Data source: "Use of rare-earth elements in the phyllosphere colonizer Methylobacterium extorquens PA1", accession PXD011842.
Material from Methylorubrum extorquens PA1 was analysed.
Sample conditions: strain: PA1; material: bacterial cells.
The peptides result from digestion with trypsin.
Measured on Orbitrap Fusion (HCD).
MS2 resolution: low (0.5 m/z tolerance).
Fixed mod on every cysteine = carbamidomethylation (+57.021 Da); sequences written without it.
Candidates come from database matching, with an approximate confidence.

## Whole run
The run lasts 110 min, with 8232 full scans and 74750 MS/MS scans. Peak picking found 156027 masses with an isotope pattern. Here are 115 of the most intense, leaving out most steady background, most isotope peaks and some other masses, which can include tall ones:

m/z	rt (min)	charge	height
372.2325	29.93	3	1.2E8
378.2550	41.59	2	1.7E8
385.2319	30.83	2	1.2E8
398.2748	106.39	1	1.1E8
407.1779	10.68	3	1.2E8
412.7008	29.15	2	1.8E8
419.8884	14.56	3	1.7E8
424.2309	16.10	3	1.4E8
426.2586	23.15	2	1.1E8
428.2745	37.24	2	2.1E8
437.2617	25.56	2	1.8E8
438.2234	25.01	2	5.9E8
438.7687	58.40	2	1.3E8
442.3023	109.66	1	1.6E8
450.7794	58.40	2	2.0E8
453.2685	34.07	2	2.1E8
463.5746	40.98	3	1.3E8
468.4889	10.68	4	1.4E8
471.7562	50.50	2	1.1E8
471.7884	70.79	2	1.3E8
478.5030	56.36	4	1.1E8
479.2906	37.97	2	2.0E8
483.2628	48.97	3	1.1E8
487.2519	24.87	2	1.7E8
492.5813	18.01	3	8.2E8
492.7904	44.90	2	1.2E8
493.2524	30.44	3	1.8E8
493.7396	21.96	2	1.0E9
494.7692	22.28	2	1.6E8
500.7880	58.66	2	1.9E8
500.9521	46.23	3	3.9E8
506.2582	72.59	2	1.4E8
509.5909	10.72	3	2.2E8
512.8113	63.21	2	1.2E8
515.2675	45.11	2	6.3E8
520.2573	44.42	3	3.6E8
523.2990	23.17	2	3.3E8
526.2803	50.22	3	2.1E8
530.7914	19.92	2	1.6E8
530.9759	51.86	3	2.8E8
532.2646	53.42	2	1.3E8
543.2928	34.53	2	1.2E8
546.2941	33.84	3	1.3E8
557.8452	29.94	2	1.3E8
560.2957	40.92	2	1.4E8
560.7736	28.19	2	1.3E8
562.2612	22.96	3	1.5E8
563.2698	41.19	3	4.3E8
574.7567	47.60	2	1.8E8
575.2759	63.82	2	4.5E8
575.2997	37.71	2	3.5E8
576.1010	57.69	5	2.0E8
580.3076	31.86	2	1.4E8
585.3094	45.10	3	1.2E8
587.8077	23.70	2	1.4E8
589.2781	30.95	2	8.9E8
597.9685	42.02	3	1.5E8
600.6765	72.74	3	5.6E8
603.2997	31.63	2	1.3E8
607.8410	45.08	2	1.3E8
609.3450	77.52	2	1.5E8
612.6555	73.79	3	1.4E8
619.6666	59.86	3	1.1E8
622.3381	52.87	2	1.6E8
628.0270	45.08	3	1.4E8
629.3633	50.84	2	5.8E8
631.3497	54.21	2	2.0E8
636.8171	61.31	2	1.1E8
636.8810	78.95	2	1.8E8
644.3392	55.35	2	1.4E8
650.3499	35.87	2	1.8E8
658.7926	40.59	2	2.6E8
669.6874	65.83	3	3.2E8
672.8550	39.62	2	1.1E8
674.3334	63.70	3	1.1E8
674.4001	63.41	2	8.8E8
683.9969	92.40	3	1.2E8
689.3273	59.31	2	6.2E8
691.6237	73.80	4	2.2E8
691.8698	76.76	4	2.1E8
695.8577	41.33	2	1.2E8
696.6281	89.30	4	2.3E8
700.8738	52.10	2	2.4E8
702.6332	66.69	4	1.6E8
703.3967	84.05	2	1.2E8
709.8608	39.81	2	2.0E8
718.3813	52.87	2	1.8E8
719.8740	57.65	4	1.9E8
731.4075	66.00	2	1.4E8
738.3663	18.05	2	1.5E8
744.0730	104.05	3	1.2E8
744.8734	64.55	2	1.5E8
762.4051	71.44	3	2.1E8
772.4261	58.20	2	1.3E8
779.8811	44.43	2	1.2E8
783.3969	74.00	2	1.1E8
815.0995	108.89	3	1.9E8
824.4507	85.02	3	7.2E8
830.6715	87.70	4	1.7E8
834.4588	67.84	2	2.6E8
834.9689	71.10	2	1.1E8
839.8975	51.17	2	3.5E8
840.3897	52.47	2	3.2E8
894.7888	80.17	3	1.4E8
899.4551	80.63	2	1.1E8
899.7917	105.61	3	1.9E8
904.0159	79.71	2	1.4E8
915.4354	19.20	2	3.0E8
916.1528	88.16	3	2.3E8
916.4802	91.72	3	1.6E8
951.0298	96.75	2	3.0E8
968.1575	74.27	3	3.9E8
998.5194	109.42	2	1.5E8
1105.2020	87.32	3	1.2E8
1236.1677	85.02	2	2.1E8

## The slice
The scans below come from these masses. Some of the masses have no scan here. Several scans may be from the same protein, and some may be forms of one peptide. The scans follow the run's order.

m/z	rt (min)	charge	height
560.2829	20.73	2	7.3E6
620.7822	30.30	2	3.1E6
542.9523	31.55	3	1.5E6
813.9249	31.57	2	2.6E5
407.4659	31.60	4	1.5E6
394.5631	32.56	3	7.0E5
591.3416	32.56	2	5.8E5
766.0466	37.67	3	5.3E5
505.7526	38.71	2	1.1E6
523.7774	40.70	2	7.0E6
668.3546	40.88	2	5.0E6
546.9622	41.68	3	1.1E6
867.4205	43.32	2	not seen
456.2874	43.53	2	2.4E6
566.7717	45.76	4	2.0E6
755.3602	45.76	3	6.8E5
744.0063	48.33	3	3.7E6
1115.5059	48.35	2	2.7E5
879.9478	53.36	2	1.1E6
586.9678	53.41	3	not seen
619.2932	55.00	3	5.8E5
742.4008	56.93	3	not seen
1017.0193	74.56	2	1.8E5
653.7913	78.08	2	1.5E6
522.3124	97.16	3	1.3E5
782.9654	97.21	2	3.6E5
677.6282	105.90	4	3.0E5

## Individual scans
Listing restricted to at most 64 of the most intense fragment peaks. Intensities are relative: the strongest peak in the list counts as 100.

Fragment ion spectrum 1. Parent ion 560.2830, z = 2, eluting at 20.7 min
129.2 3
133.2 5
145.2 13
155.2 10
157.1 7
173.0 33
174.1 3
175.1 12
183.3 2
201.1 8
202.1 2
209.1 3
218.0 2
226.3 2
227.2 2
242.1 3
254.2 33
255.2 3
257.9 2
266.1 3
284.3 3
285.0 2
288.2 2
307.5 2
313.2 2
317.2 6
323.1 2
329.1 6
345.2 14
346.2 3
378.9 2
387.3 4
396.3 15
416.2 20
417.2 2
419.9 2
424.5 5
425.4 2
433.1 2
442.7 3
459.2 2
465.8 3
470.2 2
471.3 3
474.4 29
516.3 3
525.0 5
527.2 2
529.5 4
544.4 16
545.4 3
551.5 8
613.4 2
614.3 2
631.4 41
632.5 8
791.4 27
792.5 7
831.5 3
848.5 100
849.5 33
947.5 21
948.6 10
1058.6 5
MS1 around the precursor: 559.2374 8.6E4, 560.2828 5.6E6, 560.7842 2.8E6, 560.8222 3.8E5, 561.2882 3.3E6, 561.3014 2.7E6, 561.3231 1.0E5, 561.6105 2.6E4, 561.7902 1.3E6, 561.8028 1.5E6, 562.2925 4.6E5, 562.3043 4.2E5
Fragment assignments: y_1 +R 175.1 | y_2 +L 288.2 | y_3 +G 345.2 | y_4 +A 416.2 | y_5 +Q 544.4 | y_6 +S 631.4 | y_7 +C 791.4 | y_7++ 396.3 | y_8 +G 848.5 | y_9 +V 947.5 | y_9++ 474.4 | y_10++ +T 525.0 | b_2 +AT 173.0 | b_4 +VG 329.1 | y_1-H2O 157.1 | y_6-H2O 613.4 | y_8-NH3 831.5 | b_2-H2O 155.2 | b_3-H2O 254.2 | b_5-H2O 471.3 | a_2 145.2 | parent-H2O++ 551.5 | y_4 13C 417.2 | y_5 13C 545.4 | y_6 13C 632.5 | y_7 13C 792.5 | y_8 13C 849.5 | y_9 13C 948.6
Leading candidate: ATVGCSQAGLR
Confidence: 99%
Alternatives: -

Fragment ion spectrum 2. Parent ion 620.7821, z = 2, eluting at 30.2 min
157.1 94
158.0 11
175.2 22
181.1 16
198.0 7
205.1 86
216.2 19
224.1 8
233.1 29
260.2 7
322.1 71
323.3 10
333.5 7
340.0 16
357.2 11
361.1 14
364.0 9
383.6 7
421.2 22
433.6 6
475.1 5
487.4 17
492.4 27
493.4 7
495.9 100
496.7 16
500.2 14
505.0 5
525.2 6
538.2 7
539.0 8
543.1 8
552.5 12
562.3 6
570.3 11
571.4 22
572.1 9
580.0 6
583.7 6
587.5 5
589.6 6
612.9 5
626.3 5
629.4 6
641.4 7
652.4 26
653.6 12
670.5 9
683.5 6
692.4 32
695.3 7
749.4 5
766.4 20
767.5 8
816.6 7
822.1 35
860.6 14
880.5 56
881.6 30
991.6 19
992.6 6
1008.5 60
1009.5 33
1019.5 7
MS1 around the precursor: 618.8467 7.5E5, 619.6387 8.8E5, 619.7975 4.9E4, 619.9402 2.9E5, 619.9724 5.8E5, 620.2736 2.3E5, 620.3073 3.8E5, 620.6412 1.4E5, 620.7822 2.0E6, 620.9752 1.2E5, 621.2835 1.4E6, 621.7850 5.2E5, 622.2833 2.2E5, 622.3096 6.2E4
Fragment assignments: y_1 +R 175.2 | y_2 +F 322.1 | y_3 +V 421.2 | y_4 +A 492.4 | y_5 +C 652.4 | y_6 +N 766.4 | y_7 +N 880.5 | y_8 +Q 1008.5 | y_8++ 505.0 | y_9++ +M 570.3 | b_2 +TM 233.1 | b_3 +Q 361.1 | y_1-H2O 157.1 | b_5-H2O 571.4 | a_2 205.1 | y_4 13C 493.4 | y_5 13C 653.6 | y_6 13C 767.5 | y_7 13C 881.6 | y_8 13C 1009.5
Leading candidate: TMQNNCAVFR
Confidence: 99%
Alternatives: -

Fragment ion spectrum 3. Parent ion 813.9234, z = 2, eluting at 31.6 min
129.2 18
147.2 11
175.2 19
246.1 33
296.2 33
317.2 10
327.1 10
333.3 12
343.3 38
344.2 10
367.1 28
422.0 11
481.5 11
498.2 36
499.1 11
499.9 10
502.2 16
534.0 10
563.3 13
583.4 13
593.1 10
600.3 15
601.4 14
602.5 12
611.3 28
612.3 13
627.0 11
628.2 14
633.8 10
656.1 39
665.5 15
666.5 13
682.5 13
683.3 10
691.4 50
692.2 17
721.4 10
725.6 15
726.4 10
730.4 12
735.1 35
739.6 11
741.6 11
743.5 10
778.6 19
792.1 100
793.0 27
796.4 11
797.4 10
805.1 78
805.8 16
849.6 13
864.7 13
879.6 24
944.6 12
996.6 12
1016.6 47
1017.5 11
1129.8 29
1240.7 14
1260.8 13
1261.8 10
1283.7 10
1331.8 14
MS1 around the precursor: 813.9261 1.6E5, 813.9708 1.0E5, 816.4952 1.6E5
Fragment assignments: y_1 +K 147.2 | y_2 +V 246.1 | y_3 +A 317.2 | y_5 +GQ 502.2 | y_6 +Y 665.5 | y_7 +L 778.6 | y_8 +T 879.6 | y_9 +H 1016.6 | y_10 +L 1129.8 | y_11 +M 1260.8 | y_12 +A 1331.8 | y_13++ +H 735.1 | b_3 +TGH 296.2 | b_4 +A 367.1 | b_5 +M 498.2 | b_6 +L 611.3 | b_8 +HT 849.6 | b_12++ 656.1 | b_13++ +A 691.4 | y_1-H2O 129.2 | b_7-H2O 730.4 | b_9-H2O 944.6 | a_6 583.4 | parent-H2O++ 805.1 | b_5 13C 499.1 | b_6 13C 612.3 | y_9 13C 1017.5 | y_11 13C 1261.8
Leading candidate: TGHAMLHTLYGQAVK
Confidence: 99%
Alternatives: -

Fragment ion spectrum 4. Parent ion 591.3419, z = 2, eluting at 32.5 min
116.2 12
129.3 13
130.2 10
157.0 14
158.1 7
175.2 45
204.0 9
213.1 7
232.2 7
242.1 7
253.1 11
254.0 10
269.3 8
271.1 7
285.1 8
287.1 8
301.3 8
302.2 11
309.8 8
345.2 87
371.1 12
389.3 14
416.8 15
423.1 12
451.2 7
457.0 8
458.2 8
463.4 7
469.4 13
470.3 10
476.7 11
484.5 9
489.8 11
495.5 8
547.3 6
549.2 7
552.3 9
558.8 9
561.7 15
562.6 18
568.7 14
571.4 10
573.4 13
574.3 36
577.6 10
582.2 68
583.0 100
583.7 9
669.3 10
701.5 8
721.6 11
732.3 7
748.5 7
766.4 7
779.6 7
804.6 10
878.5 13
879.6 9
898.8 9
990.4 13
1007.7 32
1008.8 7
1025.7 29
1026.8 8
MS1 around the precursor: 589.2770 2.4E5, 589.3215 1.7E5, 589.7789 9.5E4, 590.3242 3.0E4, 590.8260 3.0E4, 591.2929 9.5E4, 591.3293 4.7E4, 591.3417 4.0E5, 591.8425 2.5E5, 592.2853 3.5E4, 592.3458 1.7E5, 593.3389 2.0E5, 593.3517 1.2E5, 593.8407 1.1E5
Fragment assignments: y_1 +R 175.2 | y_10 1025.7 | b_9 878.5 | b_10 +E 1007.7 | y_2-NH3 287.1 | b_8-NH3 748.5 | a_1 129.3 | parent-H2O++ 582.2 | b_10 13C 1008.8 | y_10 13C 1026.8
Leading candidate: RPNVAGLGLER
Confidence: 95%
Alternatives: -

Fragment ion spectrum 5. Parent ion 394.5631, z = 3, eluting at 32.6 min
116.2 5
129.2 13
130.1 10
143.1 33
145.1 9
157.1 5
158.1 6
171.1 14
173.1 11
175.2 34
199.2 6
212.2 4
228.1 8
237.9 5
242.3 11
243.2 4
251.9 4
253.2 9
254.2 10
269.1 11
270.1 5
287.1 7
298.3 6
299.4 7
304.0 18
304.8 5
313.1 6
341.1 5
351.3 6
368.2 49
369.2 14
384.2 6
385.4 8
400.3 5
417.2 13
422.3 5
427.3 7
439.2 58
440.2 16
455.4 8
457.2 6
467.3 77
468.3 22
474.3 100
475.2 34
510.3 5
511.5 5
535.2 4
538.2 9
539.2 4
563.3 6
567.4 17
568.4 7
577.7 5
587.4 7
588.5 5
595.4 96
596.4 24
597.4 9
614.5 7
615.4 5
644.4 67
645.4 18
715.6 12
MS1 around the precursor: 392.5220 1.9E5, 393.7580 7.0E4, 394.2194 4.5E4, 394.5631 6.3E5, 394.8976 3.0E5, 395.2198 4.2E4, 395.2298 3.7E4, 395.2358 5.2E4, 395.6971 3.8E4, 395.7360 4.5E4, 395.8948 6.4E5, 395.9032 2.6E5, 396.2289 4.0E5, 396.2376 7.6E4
Fragment assignments: y_1 +R 175.2 | y_2 +E 304.0 | y_3 +L 417.2 | y_4 +G 474.3 | y_5 +L 587.4 | y_6 +G 644.4 | y_7 +A 715.6 | b_2 +RP 254.2 | b_3 +N 368.2 | b_4 +V 467.3 | b_5 +A 538.2 | b_6 +G 595.4 | b_6++ 298.3 | y_1-H2O 157.1 | y_1-NH3 158.1 | y_4-NH3 457.2 | a_1 129.2 | b_3 13C 369.2 | b_4 13C 468.3 | y_4 13C 475.2 | b_5 13C 539.2 | b_6 13C 596.4 | y_6 13C 645.4
Leading candidate: RPNVAGLGLER
Confidence: 99%
Alternatives: -

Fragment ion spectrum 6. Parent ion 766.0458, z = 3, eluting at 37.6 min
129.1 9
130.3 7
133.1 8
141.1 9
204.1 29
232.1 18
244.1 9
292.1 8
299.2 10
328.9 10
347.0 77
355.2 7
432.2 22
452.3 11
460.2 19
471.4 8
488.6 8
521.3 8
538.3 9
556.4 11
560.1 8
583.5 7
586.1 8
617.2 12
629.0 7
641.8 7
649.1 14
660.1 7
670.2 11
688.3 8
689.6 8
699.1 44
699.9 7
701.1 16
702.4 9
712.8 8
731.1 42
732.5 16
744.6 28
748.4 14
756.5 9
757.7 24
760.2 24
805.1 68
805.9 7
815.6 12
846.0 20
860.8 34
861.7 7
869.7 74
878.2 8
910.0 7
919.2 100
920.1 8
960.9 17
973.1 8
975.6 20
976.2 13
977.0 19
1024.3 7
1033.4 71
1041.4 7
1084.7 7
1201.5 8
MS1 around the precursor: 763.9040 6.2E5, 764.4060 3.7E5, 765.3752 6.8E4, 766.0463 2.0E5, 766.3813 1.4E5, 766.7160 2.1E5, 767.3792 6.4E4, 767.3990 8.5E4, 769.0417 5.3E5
Fragment assignments: y_7 702.4 | y_8 +L 815.6 | y_10 +PE 1041.4 | y_10++ 521.3 | y_13++ +ARQ 699.1 | y_14++ +D 756.5 | y_15++ +P 805.1 | y_16++ +E 869.7 | y_17++ +V 919.2 | y_18++ +I 975.6 | y_19++ +D 1033.4 | y_20+++ +A 712.8 | b_2 +CA 232.1 | b_3 +D 347.0 | b_4 +I 460.2 | b_6 +VE 688.3 | y_1-H2O 129.1 | y_2-H2O 244.1 | y_16-H2O++ 860.8 | y_17-H2O++ 910.0 | b_6-H2O 670.2 | b_13-H2O++ 732.5 | a_1 133.1 | a_2 204.1 | a_4 432.2 | parent-H2O+++ 760.2
Leading candidate: CADIVEPDARQPELPKGSADK
Confidence: 99%
Alternatives: -

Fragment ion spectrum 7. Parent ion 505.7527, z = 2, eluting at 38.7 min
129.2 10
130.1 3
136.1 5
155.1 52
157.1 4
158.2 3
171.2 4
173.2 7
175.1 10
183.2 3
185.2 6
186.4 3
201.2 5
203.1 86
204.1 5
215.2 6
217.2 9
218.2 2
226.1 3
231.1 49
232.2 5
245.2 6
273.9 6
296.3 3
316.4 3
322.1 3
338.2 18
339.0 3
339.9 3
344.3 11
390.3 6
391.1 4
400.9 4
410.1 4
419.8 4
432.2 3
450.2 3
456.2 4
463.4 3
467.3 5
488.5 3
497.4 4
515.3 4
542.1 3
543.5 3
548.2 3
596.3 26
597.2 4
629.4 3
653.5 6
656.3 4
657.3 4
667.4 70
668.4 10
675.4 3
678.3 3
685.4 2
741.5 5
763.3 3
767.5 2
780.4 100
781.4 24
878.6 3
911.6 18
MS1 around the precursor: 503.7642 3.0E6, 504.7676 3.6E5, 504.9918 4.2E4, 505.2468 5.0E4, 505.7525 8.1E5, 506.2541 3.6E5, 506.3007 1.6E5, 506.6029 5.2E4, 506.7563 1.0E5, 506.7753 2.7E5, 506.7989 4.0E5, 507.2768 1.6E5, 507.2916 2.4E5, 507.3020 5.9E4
Fragment assignments: y_1 +R 175.1 | y_2 +Y 338.2 | y_3 +E 467.3 | y_4 +E 596.3 | y_5 +A 667.4 | y_6 +L 780.4 | y_7 +M 911.6 | b_2 +VM 231.1 | b_3 +L 344.3 | y_3-NH3 450.2 | a_2 203.1 | Imm-Y 136.1 | y_4 13C 597.2 | y_5 13C 668.4 | y_6 13C 781.4
Leading candidate: VMLAEEYR
Confidence: 99%
Alternatives: -

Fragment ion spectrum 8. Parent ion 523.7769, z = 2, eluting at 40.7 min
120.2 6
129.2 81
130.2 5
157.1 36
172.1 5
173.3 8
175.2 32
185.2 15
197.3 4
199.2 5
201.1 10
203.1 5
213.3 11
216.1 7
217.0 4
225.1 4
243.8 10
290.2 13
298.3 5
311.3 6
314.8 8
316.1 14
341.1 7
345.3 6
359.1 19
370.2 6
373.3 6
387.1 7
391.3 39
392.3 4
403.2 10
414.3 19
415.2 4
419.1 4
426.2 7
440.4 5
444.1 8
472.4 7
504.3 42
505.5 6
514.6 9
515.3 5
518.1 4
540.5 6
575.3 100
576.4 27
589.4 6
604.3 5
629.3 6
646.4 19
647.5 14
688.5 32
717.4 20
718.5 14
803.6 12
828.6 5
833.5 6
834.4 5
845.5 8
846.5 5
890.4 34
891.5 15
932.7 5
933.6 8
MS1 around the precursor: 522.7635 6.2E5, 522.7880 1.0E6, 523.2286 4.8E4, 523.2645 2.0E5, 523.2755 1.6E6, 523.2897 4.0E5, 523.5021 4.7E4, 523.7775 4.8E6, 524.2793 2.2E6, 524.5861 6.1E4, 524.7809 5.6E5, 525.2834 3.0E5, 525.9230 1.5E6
Fragment assignments: y_1 +R 175.2 | y_2 +D 290.2 | y_3 +T 391.3 | y_4 +I 504.3 | y_5 +A 575.3 | y_6 +I 688.5 | y_7 +D 803.6 | y_8 +S 890.4 | b_2 +GV 157.1 | b_4 +SD 359.1 | b_5 +I 472.4 | y_3-H2O 373.3 | b_4-H2O 341.1 | a_2 129.2 | a_3 216.1 | parent-H2O++ 514.6 | y_3 13C 392.3 | y_5 13C 576.4 | y_8 13C 891.5
Leading candidate: GVSDIAITDR
Confidence: 99%
Alternatives: -

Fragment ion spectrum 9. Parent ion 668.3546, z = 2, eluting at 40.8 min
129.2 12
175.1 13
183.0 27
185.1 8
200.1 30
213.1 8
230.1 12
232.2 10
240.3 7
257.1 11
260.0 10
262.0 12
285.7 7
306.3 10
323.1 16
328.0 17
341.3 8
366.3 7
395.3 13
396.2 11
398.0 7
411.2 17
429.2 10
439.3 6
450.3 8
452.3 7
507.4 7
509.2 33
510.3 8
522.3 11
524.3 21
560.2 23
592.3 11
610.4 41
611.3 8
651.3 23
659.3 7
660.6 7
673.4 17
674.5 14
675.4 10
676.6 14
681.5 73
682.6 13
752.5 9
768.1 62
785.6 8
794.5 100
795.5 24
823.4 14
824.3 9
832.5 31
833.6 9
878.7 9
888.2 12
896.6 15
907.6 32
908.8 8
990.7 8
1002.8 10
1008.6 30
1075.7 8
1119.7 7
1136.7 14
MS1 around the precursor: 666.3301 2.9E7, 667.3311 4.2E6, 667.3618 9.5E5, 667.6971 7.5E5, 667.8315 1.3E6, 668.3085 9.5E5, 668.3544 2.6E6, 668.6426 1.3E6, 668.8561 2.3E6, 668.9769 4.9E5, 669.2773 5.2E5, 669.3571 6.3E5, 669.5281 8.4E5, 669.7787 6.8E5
Fragment assignments: y_1 +R 175.1 | y_2 +G 232.2 | y_3 +Y 395.3 | y_4 +G 452.3 | y_5 +G 509.2 | y_6 +T 610.4 | y_7 +A 681.5 | y_7++ 341.3 | y_8 +L 794.5 | y_8++ 398.0 | y_9 +I 907.6 | y_10 +T 1008.6 | y_11 +Q 1136.7 | b_2 +AQ 200.1 | b_3 +Q 328.0 | b_4 +T 429.2 | y_6-H2O 592.3 | y_10-H2O 990.7 | y_11-NH3 1119.7 | b_2-NH3 183.0 | b_4-H2O 411.2 | b_5-H2O 524.3 | parent-H2O++ 659.3 | y_5 13C 510.3 | y_6 13C 611.3 | y_7 13C 682.6 | y_8 13C 795.5
Leading candidate: AQQTILATGGYGR
Confidence: 99%
Alternatives: -

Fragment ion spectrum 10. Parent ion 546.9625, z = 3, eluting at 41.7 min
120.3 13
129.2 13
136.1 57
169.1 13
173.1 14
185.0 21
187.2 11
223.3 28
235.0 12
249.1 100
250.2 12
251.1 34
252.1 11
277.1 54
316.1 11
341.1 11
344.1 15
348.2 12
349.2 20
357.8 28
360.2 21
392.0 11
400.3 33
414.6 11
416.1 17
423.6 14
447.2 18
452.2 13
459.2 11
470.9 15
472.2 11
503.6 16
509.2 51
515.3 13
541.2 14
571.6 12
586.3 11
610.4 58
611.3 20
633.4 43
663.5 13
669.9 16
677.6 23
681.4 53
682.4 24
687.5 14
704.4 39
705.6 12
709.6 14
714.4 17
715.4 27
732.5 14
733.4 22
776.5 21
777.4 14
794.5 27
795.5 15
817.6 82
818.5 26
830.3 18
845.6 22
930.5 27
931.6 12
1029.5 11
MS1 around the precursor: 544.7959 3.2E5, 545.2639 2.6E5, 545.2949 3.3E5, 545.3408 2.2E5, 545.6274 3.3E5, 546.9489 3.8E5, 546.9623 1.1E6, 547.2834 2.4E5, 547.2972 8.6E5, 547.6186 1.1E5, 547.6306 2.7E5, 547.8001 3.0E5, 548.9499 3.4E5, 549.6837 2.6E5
Relative to scan 9, the neutral mass is about 303.17 Da heavier. Shared peaks include that scan's y_4, y_5, y_6, y_7 and y_8. Shifted by that mass: scan 9's b_4 to 732.5 (b_6 here).
Fragment assignments: y_4 452.2 | y_5 +G 509.2 | y_6 +T 610.4 | y_7 +A 681.4 | y_8 +L 794.5 | b_6 732.5 | b_7 +I 845.6 | b_7++ 423.6 | b_9++ +LA 515.3 | b_13++ 704.4 | b_6-H2O 714.4 | b_6-NH3 715.4 | b_8-H2O++ 470.9 | parent-H2O+++ 541.2 | Imm-Y 136.1 | y_6 13C 611.3 | y_7 13C 682.4 | y_8 13C 795.5
Leading candidate: FRAQQTILATGGYGR
Confidence: 99%
Alternatives: -

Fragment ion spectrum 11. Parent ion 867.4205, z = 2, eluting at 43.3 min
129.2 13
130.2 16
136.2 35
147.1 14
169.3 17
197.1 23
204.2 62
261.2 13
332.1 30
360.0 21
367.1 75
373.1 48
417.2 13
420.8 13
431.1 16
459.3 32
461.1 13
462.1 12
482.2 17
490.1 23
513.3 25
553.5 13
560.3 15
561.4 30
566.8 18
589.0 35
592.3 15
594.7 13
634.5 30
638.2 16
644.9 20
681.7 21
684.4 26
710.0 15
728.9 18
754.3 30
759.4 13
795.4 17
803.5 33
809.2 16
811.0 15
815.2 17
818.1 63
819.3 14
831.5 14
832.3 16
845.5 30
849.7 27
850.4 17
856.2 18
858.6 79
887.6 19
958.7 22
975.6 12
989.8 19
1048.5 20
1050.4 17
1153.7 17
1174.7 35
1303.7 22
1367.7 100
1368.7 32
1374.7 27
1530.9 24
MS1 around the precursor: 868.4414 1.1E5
Fragment assignments: y_1 +K 147.1 | y_2 +G 204.2 | y_3 +Y 367.1 | y_4 +D 482.2 | y_6 +TT 684.4 | y_14++ 811.0 | b_4 561.4 | b_12 1367.7 | b_13 +Y 1530.9 | y_1-H2O 129.2 | b_7-NH3 845.5 | parent-H2O++ 858.6 | Imm-Y 136.2 | b_12 13C 1368.7
Leading candidate: IYQRPFGGMTTDYGK
Confidence: 99%
Alternatives: -

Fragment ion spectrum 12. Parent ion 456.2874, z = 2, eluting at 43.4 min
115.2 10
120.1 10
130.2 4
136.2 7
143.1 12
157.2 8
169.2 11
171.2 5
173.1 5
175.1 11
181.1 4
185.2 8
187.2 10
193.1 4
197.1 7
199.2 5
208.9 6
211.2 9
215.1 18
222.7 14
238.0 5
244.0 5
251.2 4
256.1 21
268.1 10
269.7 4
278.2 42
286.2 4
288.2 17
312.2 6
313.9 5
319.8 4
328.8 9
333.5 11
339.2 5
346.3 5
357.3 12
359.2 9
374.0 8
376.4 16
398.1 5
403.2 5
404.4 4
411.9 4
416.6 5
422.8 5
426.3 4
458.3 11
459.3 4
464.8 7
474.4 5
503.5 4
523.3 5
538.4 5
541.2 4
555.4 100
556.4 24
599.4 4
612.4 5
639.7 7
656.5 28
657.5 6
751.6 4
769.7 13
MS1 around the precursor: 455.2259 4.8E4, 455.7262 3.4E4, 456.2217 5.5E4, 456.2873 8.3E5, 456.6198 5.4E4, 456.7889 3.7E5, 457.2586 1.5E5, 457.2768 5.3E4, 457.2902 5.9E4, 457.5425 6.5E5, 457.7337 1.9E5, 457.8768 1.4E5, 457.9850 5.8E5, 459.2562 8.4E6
Fragment assignments: y_1 +R 175.1 | y_2 +I 288.2 | y_3 +A 359.2 | y_4 +V 458.3 | y_5 +P 555.4 | y_5++ 278.2 | y_6 +T 656.5 | y_6++ 328.8 | b_2 +AA 143.1 | b_3 +L 256.1 | b_4 +T 357.3 | y_1-H2O 157.2 | y_5-NH3 538.4 | y_7-H2O++ 376.4 | b_4-H2O 339.2 | a_2 115.2 | a_5 426.3 | y_4 13C 459.3 | y_5 13C 556.4 | y_6 13C 657.5
Leading candidate: AALTPVAIR
Confidence: 99%
Alternatives: -

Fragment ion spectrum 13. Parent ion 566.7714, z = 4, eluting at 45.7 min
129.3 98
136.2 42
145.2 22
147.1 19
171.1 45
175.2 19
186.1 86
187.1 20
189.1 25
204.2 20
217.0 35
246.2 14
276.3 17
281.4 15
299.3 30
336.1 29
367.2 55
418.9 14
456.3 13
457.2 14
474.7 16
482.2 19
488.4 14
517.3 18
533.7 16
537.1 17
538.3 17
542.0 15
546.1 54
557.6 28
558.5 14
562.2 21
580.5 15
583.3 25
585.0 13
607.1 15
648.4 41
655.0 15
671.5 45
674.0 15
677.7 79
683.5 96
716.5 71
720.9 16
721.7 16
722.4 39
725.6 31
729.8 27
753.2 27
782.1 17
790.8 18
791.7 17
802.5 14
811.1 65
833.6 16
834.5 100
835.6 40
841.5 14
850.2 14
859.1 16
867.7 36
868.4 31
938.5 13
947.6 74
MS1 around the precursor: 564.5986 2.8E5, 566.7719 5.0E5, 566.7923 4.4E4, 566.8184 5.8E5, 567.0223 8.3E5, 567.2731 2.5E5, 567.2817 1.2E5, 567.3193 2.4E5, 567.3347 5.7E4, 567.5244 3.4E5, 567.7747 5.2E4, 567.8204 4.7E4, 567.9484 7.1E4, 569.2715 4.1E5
Against scan 11, the neutral mass is about 530.23 Da heavier. Recurring here: that scan's y_1, y_2, y_3, y_4 and y_14++.
Fragment assignments: y_1 +K 147.1 | y_2 +G 204.2 | y_3 +Y 367.2 | y_4 +D 482.2 | y_5 +T 583.3 | y_13++ 729.8 | y_14++ +Y 811.1 | y_15++ +I 867.7 | y_18+++ +EGK 683.5 | b_2 +TD 217.0 | b_13++ 725.6 | b_14++ +M 790.8 | b_15++ +T 841.5 | y_2-H2O 186.1 | b_14-H2O++ 782.1 | a_2 189.1 | Imm-Y 136.2
Leading candidate: TDEGKIYQRPFGGMTTDYGK
Confidence: 99%
Alternatives: -

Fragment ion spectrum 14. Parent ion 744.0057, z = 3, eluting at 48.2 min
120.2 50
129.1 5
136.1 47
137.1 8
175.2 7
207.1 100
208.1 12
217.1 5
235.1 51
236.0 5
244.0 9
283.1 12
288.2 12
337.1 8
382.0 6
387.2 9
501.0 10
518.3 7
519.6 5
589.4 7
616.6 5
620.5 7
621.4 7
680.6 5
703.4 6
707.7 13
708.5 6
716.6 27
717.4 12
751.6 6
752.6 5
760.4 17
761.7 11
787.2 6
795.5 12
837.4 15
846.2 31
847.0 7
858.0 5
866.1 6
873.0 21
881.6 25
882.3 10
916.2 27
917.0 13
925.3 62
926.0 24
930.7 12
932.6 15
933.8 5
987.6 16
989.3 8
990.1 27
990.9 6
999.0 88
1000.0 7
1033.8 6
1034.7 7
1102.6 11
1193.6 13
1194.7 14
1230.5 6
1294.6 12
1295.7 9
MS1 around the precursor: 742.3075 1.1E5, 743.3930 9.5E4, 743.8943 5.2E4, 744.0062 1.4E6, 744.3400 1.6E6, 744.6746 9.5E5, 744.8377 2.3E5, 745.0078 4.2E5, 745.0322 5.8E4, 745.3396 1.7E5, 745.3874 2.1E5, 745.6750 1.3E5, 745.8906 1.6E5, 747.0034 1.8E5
Fragment assignments: y_1 +R 175.2 | y_2 +L 288.2 | y_3 +V 387.2 | y_4 +M 518.3 | y_5 +A 589.4 | y_6 +N 703.4 | y_7 +G 760.4 | y_9 +GD 932.6 | y_11 +CT 1193.6 | y_12 +T 1294.6 | y_13++ +H 716.6 | y_15++ +SA 795.5 | y_16++ +T 846.2 | y_17++ +A 881.6 | y_18++ +S 925.3 | y_19++ +F 999.0 | b_2 +AY 235.1 | b_2-H2O 217.1 | a_2 207.1 | Imm-F 120.2 | Imm-Y 136.1 | y_9 13C 933.8 | y_12 13C 1295.7
Leading candidate: AYFSATSAHTCTGDGNAMVLR
Confidence: 99%
Alternatives: -

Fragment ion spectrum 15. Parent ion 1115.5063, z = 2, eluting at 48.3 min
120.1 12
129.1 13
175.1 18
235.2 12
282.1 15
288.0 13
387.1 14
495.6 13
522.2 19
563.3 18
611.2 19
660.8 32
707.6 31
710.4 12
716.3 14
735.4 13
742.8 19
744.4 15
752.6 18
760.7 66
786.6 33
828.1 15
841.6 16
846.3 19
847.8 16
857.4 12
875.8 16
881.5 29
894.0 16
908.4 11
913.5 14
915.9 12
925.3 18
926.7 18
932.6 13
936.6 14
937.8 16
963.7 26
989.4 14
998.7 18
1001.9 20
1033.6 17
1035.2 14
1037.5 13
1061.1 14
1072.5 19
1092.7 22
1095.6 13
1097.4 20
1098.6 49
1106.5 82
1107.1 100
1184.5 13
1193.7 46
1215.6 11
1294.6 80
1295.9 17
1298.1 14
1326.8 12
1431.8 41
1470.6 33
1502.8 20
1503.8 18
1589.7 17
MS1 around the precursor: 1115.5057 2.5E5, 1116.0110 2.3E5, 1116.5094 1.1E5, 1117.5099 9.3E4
The same neutral mass as scan 14, at another charge and at about the same time. Recurring here: scan 14's y_3, y_7, y_9, y_11, y_12, y_17++, y_18++ and y_19++.
Fragment assignments: y_1 +R 175.1 | y_3 +VL 387.1 | y_7 760.7 | y_9 +GD 932.6 | y_10 +T 1033.6 | y_11 +C 1193.7 | y_12 +T 1294.6 | y_13 +H 1431.8 | y_14 +A 1502.8 | y_15 +S 1589.7 | y_17++ +AT 881.5 | y_18++ +S 925.3 | y_19++ +F 998.7 | b_2 +AY 235.2 | b_9 936.6 | b_10 +T 1037.5 | b_14 1470.6 | y_13-H2O++ 707.6 | y_15-H2O++ 786.6 | b_5-H2O 522.2 | b_7-H2O 710.4 | a_9 908.4 | parent-H2O++ 1106.5 | Imm-F 120.1 | y_14 13C 1503.8
Leading candidate: AYFSATSAHTCTGDGNAMVLR
Confidence: 99%
Alternatives: -

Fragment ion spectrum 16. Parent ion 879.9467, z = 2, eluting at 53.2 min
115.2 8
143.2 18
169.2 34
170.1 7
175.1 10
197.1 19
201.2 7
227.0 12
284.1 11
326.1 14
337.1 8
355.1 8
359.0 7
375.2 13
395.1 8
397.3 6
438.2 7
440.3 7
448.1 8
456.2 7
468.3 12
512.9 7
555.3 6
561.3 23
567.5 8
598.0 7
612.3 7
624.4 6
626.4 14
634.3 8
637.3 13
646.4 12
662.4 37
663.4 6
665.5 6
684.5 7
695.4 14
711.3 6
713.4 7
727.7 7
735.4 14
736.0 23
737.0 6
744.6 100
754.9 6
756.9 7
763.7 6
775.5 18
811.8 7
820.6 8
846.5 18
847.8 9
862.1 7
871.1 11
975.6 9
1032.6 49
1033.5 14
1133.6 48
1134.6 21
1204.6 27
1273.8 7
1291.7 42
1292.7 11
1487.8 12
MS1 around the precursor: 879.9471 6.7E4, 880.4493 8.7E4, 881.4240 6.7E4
Fragment assignments: y_1 +R 175.1 | y_3 +SL 375.2 | y_5 +GE 561.3 | y_6 +T 662.4 | y_7 +L 775.5 | y_8 +A 846.5 | y_9 +E 975.6 | y_10 +G 1032.6 | y_11 +T 1133.6 | y_11++ 567.5 | y_12 +A 1204.6 | y_13 +S 1291.7 | y_13++ 646.4 | y_15 +PV 1487.8 | y_15++ 744.6 | b_2 +AA 143.2 | b_5 +EPV 468.3 | b_6 +S 555.3 | b_7 +A 626.4 | y_13-H2O 1273.8 | a_2 115.2 | a_5 440.3 | parent-H2O++ 871.1 | y_6 13C 663.4 | y_10 13C 1033.5 | y_11 13C 1134.6 | y_13 13C 1292.7
Leading candidate: AAEPVSATGEALTGESLR
Confidence: 99%
Alternatives: -

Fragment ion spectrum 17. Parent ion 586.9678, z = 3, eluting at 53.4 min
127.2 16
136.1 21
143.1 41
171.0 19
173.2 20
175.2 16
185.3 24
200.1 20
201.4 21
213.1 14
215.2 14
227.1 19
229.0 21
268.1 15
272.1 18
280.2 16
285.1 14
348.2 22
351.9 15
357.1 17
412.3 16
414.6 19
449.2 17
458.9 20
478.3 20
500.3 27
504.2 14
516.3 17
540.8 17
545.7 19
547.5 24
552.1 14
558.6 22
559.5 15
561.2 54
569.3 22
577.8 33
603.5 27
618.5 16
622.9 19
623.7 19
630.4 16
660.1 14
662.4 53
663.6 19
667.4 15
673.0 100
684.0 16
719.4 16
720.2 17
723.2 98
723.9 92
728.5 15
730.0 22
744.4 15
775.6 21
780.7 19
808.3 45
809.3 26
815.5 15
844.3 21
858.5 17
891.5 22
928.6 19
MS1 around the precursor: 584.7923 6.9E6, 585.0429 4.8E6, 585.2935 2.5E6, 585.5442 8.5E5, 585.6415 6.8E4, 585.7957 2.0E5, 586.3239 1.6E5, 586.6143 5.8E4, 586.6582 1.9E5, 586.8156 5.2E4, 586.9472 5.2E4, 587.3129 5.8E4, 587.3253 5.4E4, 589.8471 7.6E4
The same neutral mass as scan 16, in a different charge state and at about the same time. Shared peaks include that scan's b_2, y_1, y_5, y_6, y_7 and y_15++.
Fragment assignments: y_1 +R 175.2 | y_4 +ESL 504.2 | y_5 +G 561.2 | y_6 +T 662.4 | y_7 +L 775.6 | y_15++ 744.4 | b_2 +AA 143.1 | b_3 +E 272.1
Leading candidate: AAEPVSATGEALTGESLR
Confidence: 99%
Alternatives: -

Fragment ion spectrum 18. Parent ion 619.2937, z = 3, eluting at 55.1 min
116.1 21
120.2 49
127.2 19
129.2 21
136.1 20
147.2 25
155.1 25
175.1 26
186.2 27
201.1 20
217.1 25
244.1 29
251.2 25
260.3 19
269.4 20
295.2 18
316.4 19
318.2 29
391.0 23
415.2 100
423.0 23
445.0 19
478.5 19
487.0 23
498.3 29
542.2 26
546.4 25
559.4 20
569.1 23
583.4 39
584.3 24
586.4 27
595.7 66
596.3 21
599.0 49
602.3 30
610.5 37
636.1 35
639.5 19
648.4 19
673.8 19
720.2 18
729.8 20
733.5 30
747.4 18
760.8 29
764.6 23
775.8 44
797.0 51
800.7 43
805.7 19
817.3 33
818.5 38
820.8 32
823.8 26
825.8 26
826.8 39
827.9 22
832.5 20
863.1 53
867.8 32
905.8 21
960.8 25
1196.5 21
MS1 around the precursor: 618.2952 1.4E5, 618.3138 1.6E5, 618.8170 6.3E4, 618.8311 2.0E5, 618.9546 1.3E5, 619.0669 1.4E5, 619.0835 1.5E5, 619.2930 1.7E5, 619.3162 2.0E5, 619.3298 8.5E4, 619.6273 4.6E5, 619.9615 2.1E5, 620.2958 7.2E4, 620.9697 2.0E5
Fragment assignments: y_1 +K 147.2 | y_4 +GGG 318.2 | y_5 +P 415.2 | y_9 817.3 | y_12 +HLE 1196.5 | y_12++ 599.0 | y_13++ +V 648.4 | y_15++ +EW 805.7 | y_16++ +N 863.1 | b_15++ 826.8 | y_2-H2O 186.2 | y_3-NH3 244.1 | y_13-H2O++ 639.5 | b_13-H2O++ 760.8
Leading candidate: MNEWVHLETSDVPGGGK
Confidence: 99%
Alternatives: -

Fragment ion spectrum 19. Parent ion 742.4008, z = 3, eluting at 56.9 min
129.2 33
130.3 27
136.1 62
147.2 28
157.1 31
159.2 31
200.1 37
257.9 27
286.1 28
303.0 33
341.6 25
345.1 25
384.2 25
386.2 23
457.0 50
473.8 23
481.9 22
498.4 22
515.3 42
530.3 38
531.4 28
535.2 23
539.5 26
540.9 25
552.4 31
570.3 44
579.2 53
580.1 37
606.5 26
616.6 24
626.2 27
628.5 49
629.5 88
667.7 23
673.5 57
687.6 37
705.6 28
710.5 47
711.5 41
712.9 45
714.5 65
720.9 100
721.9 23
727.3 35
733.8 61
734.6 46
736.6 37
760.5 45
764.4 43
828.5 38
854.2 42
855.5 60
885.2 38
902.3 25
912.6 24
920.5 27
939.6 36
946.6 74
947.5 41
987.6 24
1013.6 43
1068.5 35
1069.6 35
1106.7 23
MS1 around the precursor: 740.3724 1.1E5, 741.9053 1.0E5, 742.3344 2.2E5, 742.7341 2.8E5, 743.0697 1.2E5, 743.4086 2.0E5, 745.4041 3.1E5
Fragment assignments: y_1 +K 147.2 | y_4 +PDR 515.3 | y_6 +GT 673.5 | y_7 +S 760.5 | y_8 +W 946.6 | y_8++ 473.8 | y_13++ 687.6 | y_15++ +PG 764.4 | y_16++ +K 828.5 | y_17++ +L 885.2 | y_18++ +A 920.5 | y_19++ +W 1013.6 | b_2 +AQ 200.1 | b_3 +W 386.2 | b_5 +AL 570.3 | b_14++ 733.8 | y_1-H2O 129.2 | y_4-NH3 498.4 | y_2-NH3 or b_5++ 286.1 | parent-H2O+++ 736.6 | Imm-W 159.2 | y_8 13C 947.5
Leading candidate: AQWALKPGGTLGVWSGTPDRK
Confidence: 99%
Alternatives: -

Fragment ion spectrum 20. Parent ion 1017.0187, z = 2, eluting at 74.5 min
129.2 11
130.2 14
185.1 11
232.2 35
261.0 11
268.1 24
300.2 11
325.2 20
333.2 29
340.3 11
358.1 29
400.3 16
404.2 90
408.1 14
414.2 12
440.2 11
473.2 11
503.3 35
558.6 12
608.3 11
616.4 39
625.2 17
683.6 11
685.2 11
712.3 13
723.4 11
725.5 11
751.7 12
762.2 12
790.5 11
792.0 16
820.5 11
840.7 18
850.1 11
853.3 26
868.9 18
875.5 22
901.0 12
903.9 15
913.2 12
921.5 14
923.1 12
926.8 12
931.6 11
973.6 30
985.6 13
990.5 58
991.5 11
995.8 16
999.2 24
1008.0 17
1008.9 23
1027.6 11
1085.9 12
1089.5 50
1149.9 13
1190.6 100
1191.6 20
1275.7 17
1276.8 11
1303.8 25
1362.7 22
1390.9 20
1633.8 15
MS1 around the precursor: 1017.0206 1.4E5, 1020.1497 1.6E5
Fragment assignments: y_2 +GR 232.2 | y_3 +T 333.2 | y_4 +A 404.2 | y_5 +V 503.3 | y_6 +L 616.4 | y_8 +CV 875.5 | y_9 +D 990.5 | y_10 +V 1089.5 | y_11 +T 1190.6 | y_12 +L 1303.8 | y_13 +S 1390.9 | y_16 +GGE 1633.8 | b_4 400.3 | b_5-NH3 440.2 | b_8-H2O 712.3 | parent-H2O++ 1008.0 | y_9 13C 991.5 | y_11 13C 1191.6
Leading candidate: ATLNGGESLTVDCVLVATGR
Confidence: 99%
Alternatives: -

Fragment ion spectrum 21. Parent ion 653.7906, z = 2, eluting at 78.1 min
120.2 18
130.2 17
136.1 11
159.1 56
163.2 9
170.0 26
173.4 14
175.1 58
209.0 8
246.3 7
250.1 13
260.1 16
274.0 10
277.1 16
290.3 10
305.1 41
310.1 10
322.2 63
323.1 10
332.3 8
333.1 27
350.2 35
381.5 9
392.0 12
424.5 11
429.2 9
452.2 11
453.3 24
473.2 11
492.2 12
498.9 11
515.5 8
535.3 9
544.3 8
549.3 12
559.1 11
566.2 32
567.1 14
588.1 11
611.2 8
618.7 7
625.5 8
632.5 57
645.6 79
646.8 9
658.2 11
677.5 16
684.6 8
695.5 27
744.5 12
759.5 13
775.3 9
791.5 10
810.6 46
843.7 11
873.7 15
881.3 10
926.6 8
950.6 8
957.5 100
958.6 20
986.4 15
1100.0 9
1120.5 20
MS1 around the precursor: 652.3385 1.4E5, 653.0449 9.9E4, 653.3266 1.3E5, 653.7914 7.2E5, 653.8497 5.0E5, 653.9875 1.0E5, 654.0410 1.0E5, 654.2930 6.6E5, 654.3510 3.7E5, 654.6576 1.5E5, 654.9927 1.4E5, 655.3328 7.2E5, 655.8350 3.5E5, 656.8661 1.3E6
Fragment assignments: y_1 +R 175.1 | y_2 +D 290.3 | y_3 +Y 453.3 | y_4 +I 566.2 | y_5 +E 695.5 | y_6 +D 810.6 | y_7 +F 957.5 | y_8 +Y 1120.5 | b_2 +WY 350.2 | y_4-NH3 549.3 | b_2-H2O 332.3 | a_2 322.2 | Imm-F 120.2 | Imm-Y 136.1 | y_4 13C 567.1 | y_7 13C 958.6
Leading candidate: WYFDEIYDR
Confidence: 99%
Alternatives: -

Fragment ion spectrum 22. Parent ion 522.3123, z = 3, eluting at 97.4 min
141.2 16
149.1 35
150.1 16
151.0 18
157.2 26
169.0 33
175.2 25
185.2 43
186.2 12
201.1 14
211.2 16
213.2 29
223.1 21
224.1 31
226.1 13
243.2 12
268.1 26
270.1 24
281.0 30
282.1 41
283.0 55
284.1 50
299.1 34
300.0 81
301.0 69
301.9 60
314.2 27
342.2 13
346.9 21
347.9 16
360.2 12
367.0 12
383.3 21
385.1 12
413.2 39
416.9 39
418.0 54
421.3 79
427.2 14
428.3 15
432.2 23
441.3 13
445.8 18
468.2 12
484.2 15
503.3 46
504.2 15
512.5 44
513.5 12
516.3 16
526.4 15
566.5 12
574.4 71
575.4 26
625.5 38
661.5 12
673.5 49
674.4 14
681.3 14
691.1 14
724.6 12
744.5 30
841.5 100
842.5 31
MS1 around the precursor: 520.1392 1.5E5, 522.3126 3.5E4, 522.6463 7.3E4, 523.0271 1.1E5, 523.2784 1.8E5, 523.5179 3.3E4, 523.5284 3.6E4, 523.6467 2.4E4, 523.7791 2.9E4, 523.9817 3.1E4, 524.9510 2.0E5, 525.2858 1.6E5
Fragment assignments: y_1 +R 175.2 | y_3 +WA 432.2 | y_4 +A 503.3 | y_5 +A 574.4 | y_6 +V 673.5 | y_7 +A 744.5 | y_8 +P 841.5 | y_8++ 421.3 | b_2 +IV 213.2 | b_4 +VA 383.3 | b_5 +E 512.5 | b_6 +L 625.5 | b_7 +V 724.6 | a_2 185.2 | y_4 13C 504.2 | b_5 13C 513.5 | y_5 13C 575.4 | y_6 13C 674.4 | y_8 13C 842.5
Leading candidate: IVVAELVPAVAAWAR
Confidence: 99%
Alternatives: -

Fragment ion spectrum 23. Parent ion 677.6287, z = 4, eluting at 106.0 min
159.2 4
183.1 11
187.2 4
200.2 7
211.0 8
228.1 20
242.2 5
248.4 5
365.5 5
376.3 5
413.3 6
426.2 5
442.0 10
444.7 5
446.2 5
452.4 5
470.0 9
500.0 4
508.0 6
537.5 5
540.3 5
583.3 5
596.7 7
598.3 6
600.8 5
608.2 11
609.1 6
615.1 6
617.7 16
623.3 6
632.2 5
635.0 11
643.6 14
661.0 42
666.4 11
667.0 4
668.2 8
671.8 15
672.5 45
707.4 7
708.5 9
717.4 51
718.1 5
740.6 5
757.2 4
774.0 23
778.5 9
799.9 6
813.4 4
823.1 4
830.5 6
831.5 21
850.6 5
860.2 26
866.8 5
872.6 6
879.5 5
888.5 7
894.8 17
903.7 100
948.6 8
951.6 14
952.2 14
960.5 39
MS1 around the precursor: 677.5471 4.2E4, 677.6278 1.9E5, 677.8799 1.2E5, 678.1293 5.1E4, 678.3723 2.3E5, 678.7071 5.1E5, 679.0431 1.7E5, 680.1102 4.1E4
Fragment assignments: y_2 +TK 248.4 | y_4 +GA 376.3 | y_6 +TM 608.2 | y_7 +V 707.4 | y_8 +A 778.5 | y_10 +GI 948.6 | a_3 228.1 | y_14-H2O++ or y_14-NH3++ 671.8
Leading candidate: VVGVHVLGTDAGEIIQAVGIAVTMGATK at M+1
Confidence: 80%
Alternatives: -

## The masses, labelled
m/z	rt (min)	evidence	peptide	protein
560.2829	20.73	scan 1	ATVGCSQAGLR	Succinate dehydrogenase flavoprotein subunit (A0AAX3WE90)
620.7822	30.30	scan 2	TMQNNCAVFR	Succinate dehydrogenase flavoprotein subunit (A0AAX3WE90)
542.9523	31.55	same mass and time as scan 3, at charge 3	TGHAMLHTLYGQAVK	Succinate dehydrogenase flavoprotein subunit (A0AAX3WE90)
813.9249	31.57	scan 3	TGHAMLHTLYGQAVK	Succinate dehydrogenase flavoprotein subunit (A0AAX3WE90)
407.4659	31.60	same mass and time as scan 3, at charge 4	TGHAMLHTLYGQAVK	Succinate dehydrogenase flavoprotein subunit (A0AAX3WE90)
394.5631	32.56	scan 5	RPNVAGLGLER	gorA
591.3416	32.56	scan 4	RPNVAGLGLER	gorA
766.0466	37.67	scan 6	CADIVEPDARQPELPKGSADK	Succinate dehydrogenase flavoprotein subunit (A0AAX3WE90)
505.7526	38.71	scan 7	VMLAEEYR	gorA
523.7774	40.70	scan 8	GVSDIAITDR	Succinate dehydrogenase flavoprotein subunit (A0AAX3WE90)
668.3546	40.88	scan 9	AQQTILATGGYGR	Succinate dehydrogenase flavoprotein subunit (A0AAX3WE90)
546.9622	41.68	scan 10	FRAQQTILATGGYGR	Succinate dehydrogenase flavoprotein subunit (A0AAX3WE90)
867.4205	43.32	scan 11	IYQRPFGGMTTDYGK	Succinate dehydrogenase flavoprotein subunit (A0AAX3WE90)
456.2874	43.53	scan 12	AALTPVAIR	gorA
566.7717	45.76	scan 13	TDEGKIYQRPFGGMTTDYGK	Succinate dehydrogenase flavoprotein subunit (A0AAX3WE90)
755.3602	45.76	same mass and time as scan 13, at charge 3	TDEGKIYQRPFGGMTTDYGK	Succinate dehydrogenase flavoprotein subunit (A0AAX3WE90)
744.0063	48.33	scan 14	AYFSATSAHTCTGDGNAMVLR	Succinate dehydrogenase flavoprotein subunit (A0AAX3WE90)
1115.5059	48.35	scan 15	AYFSATSAHTCTGDGNAMVLR	Succinate dehydrogenase flavoprotein subunit (A0AAX3WE90)
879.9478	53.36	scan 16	AAEPVSATGEALTGESLR	Peptide deformylase-like (A0AAX3WCA0)
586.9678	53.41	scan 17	AAEPVSATGEALTGESLR	Peptide deformylase-like (A0AAX3WCA0)
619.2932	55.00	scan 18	MNEWVHLETSDVPGGGK	Spermidine synthase (A0AAX3WAA2)
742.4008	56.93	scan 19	AQWALKPGGTLGVWSGTPDRK	Spermidine synthase (A0AAX3WAA2)
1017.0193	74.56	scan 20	ATLNGGESLTVDCVLVATGR	gorA
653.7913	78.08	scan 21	WYFDEIYDR	nuoL
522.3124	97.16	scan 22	IVVAELVPAVAAWAR	Spermidine synthase (A0AAX3WAA2)
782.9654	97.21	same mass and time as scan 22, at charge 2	IVVAELVPAVAAWAR	Spermidine synthase (A0AAX3WAA2)
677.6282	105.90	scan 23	VVGVHVLGTDAGEIIQAVGIAVTMGATK at M+1 (uncertain)	gorA, if the peptide is right

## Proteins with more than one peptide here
- Scans 1, 2, 3, 6, 8, 9, 10, 11, 13, 14 and 15: 10 peptides of Succinate dehydrogenase flavoprotein subunit (KEC54_20315, A0AAX3WE90, Methylorubrum extorquens). These scans cover residues 34-44, 121-140, 153-167, 205-240, 430-450, 477-486 and 504-513 of its 605 residues.
- Scans 4, 5, 7, 12 and 20: 4 peptides of Glutathione-disulfide reductase (gorA, A0AAX3WLU1, Methylorubrum extorquens). These scans cover residues 37-44, 251-281 and 315-323 of its 466 residues. Scan 23 may belong here too.
- Scans 18, 19 and 22: 3 peptides of Spermidine synthase (KEC54_15595, A0AAX3WAA2, Methylorubrum extorquens). These scans cover residues 1-17, 89-103 and 168-188 of its 223 residues.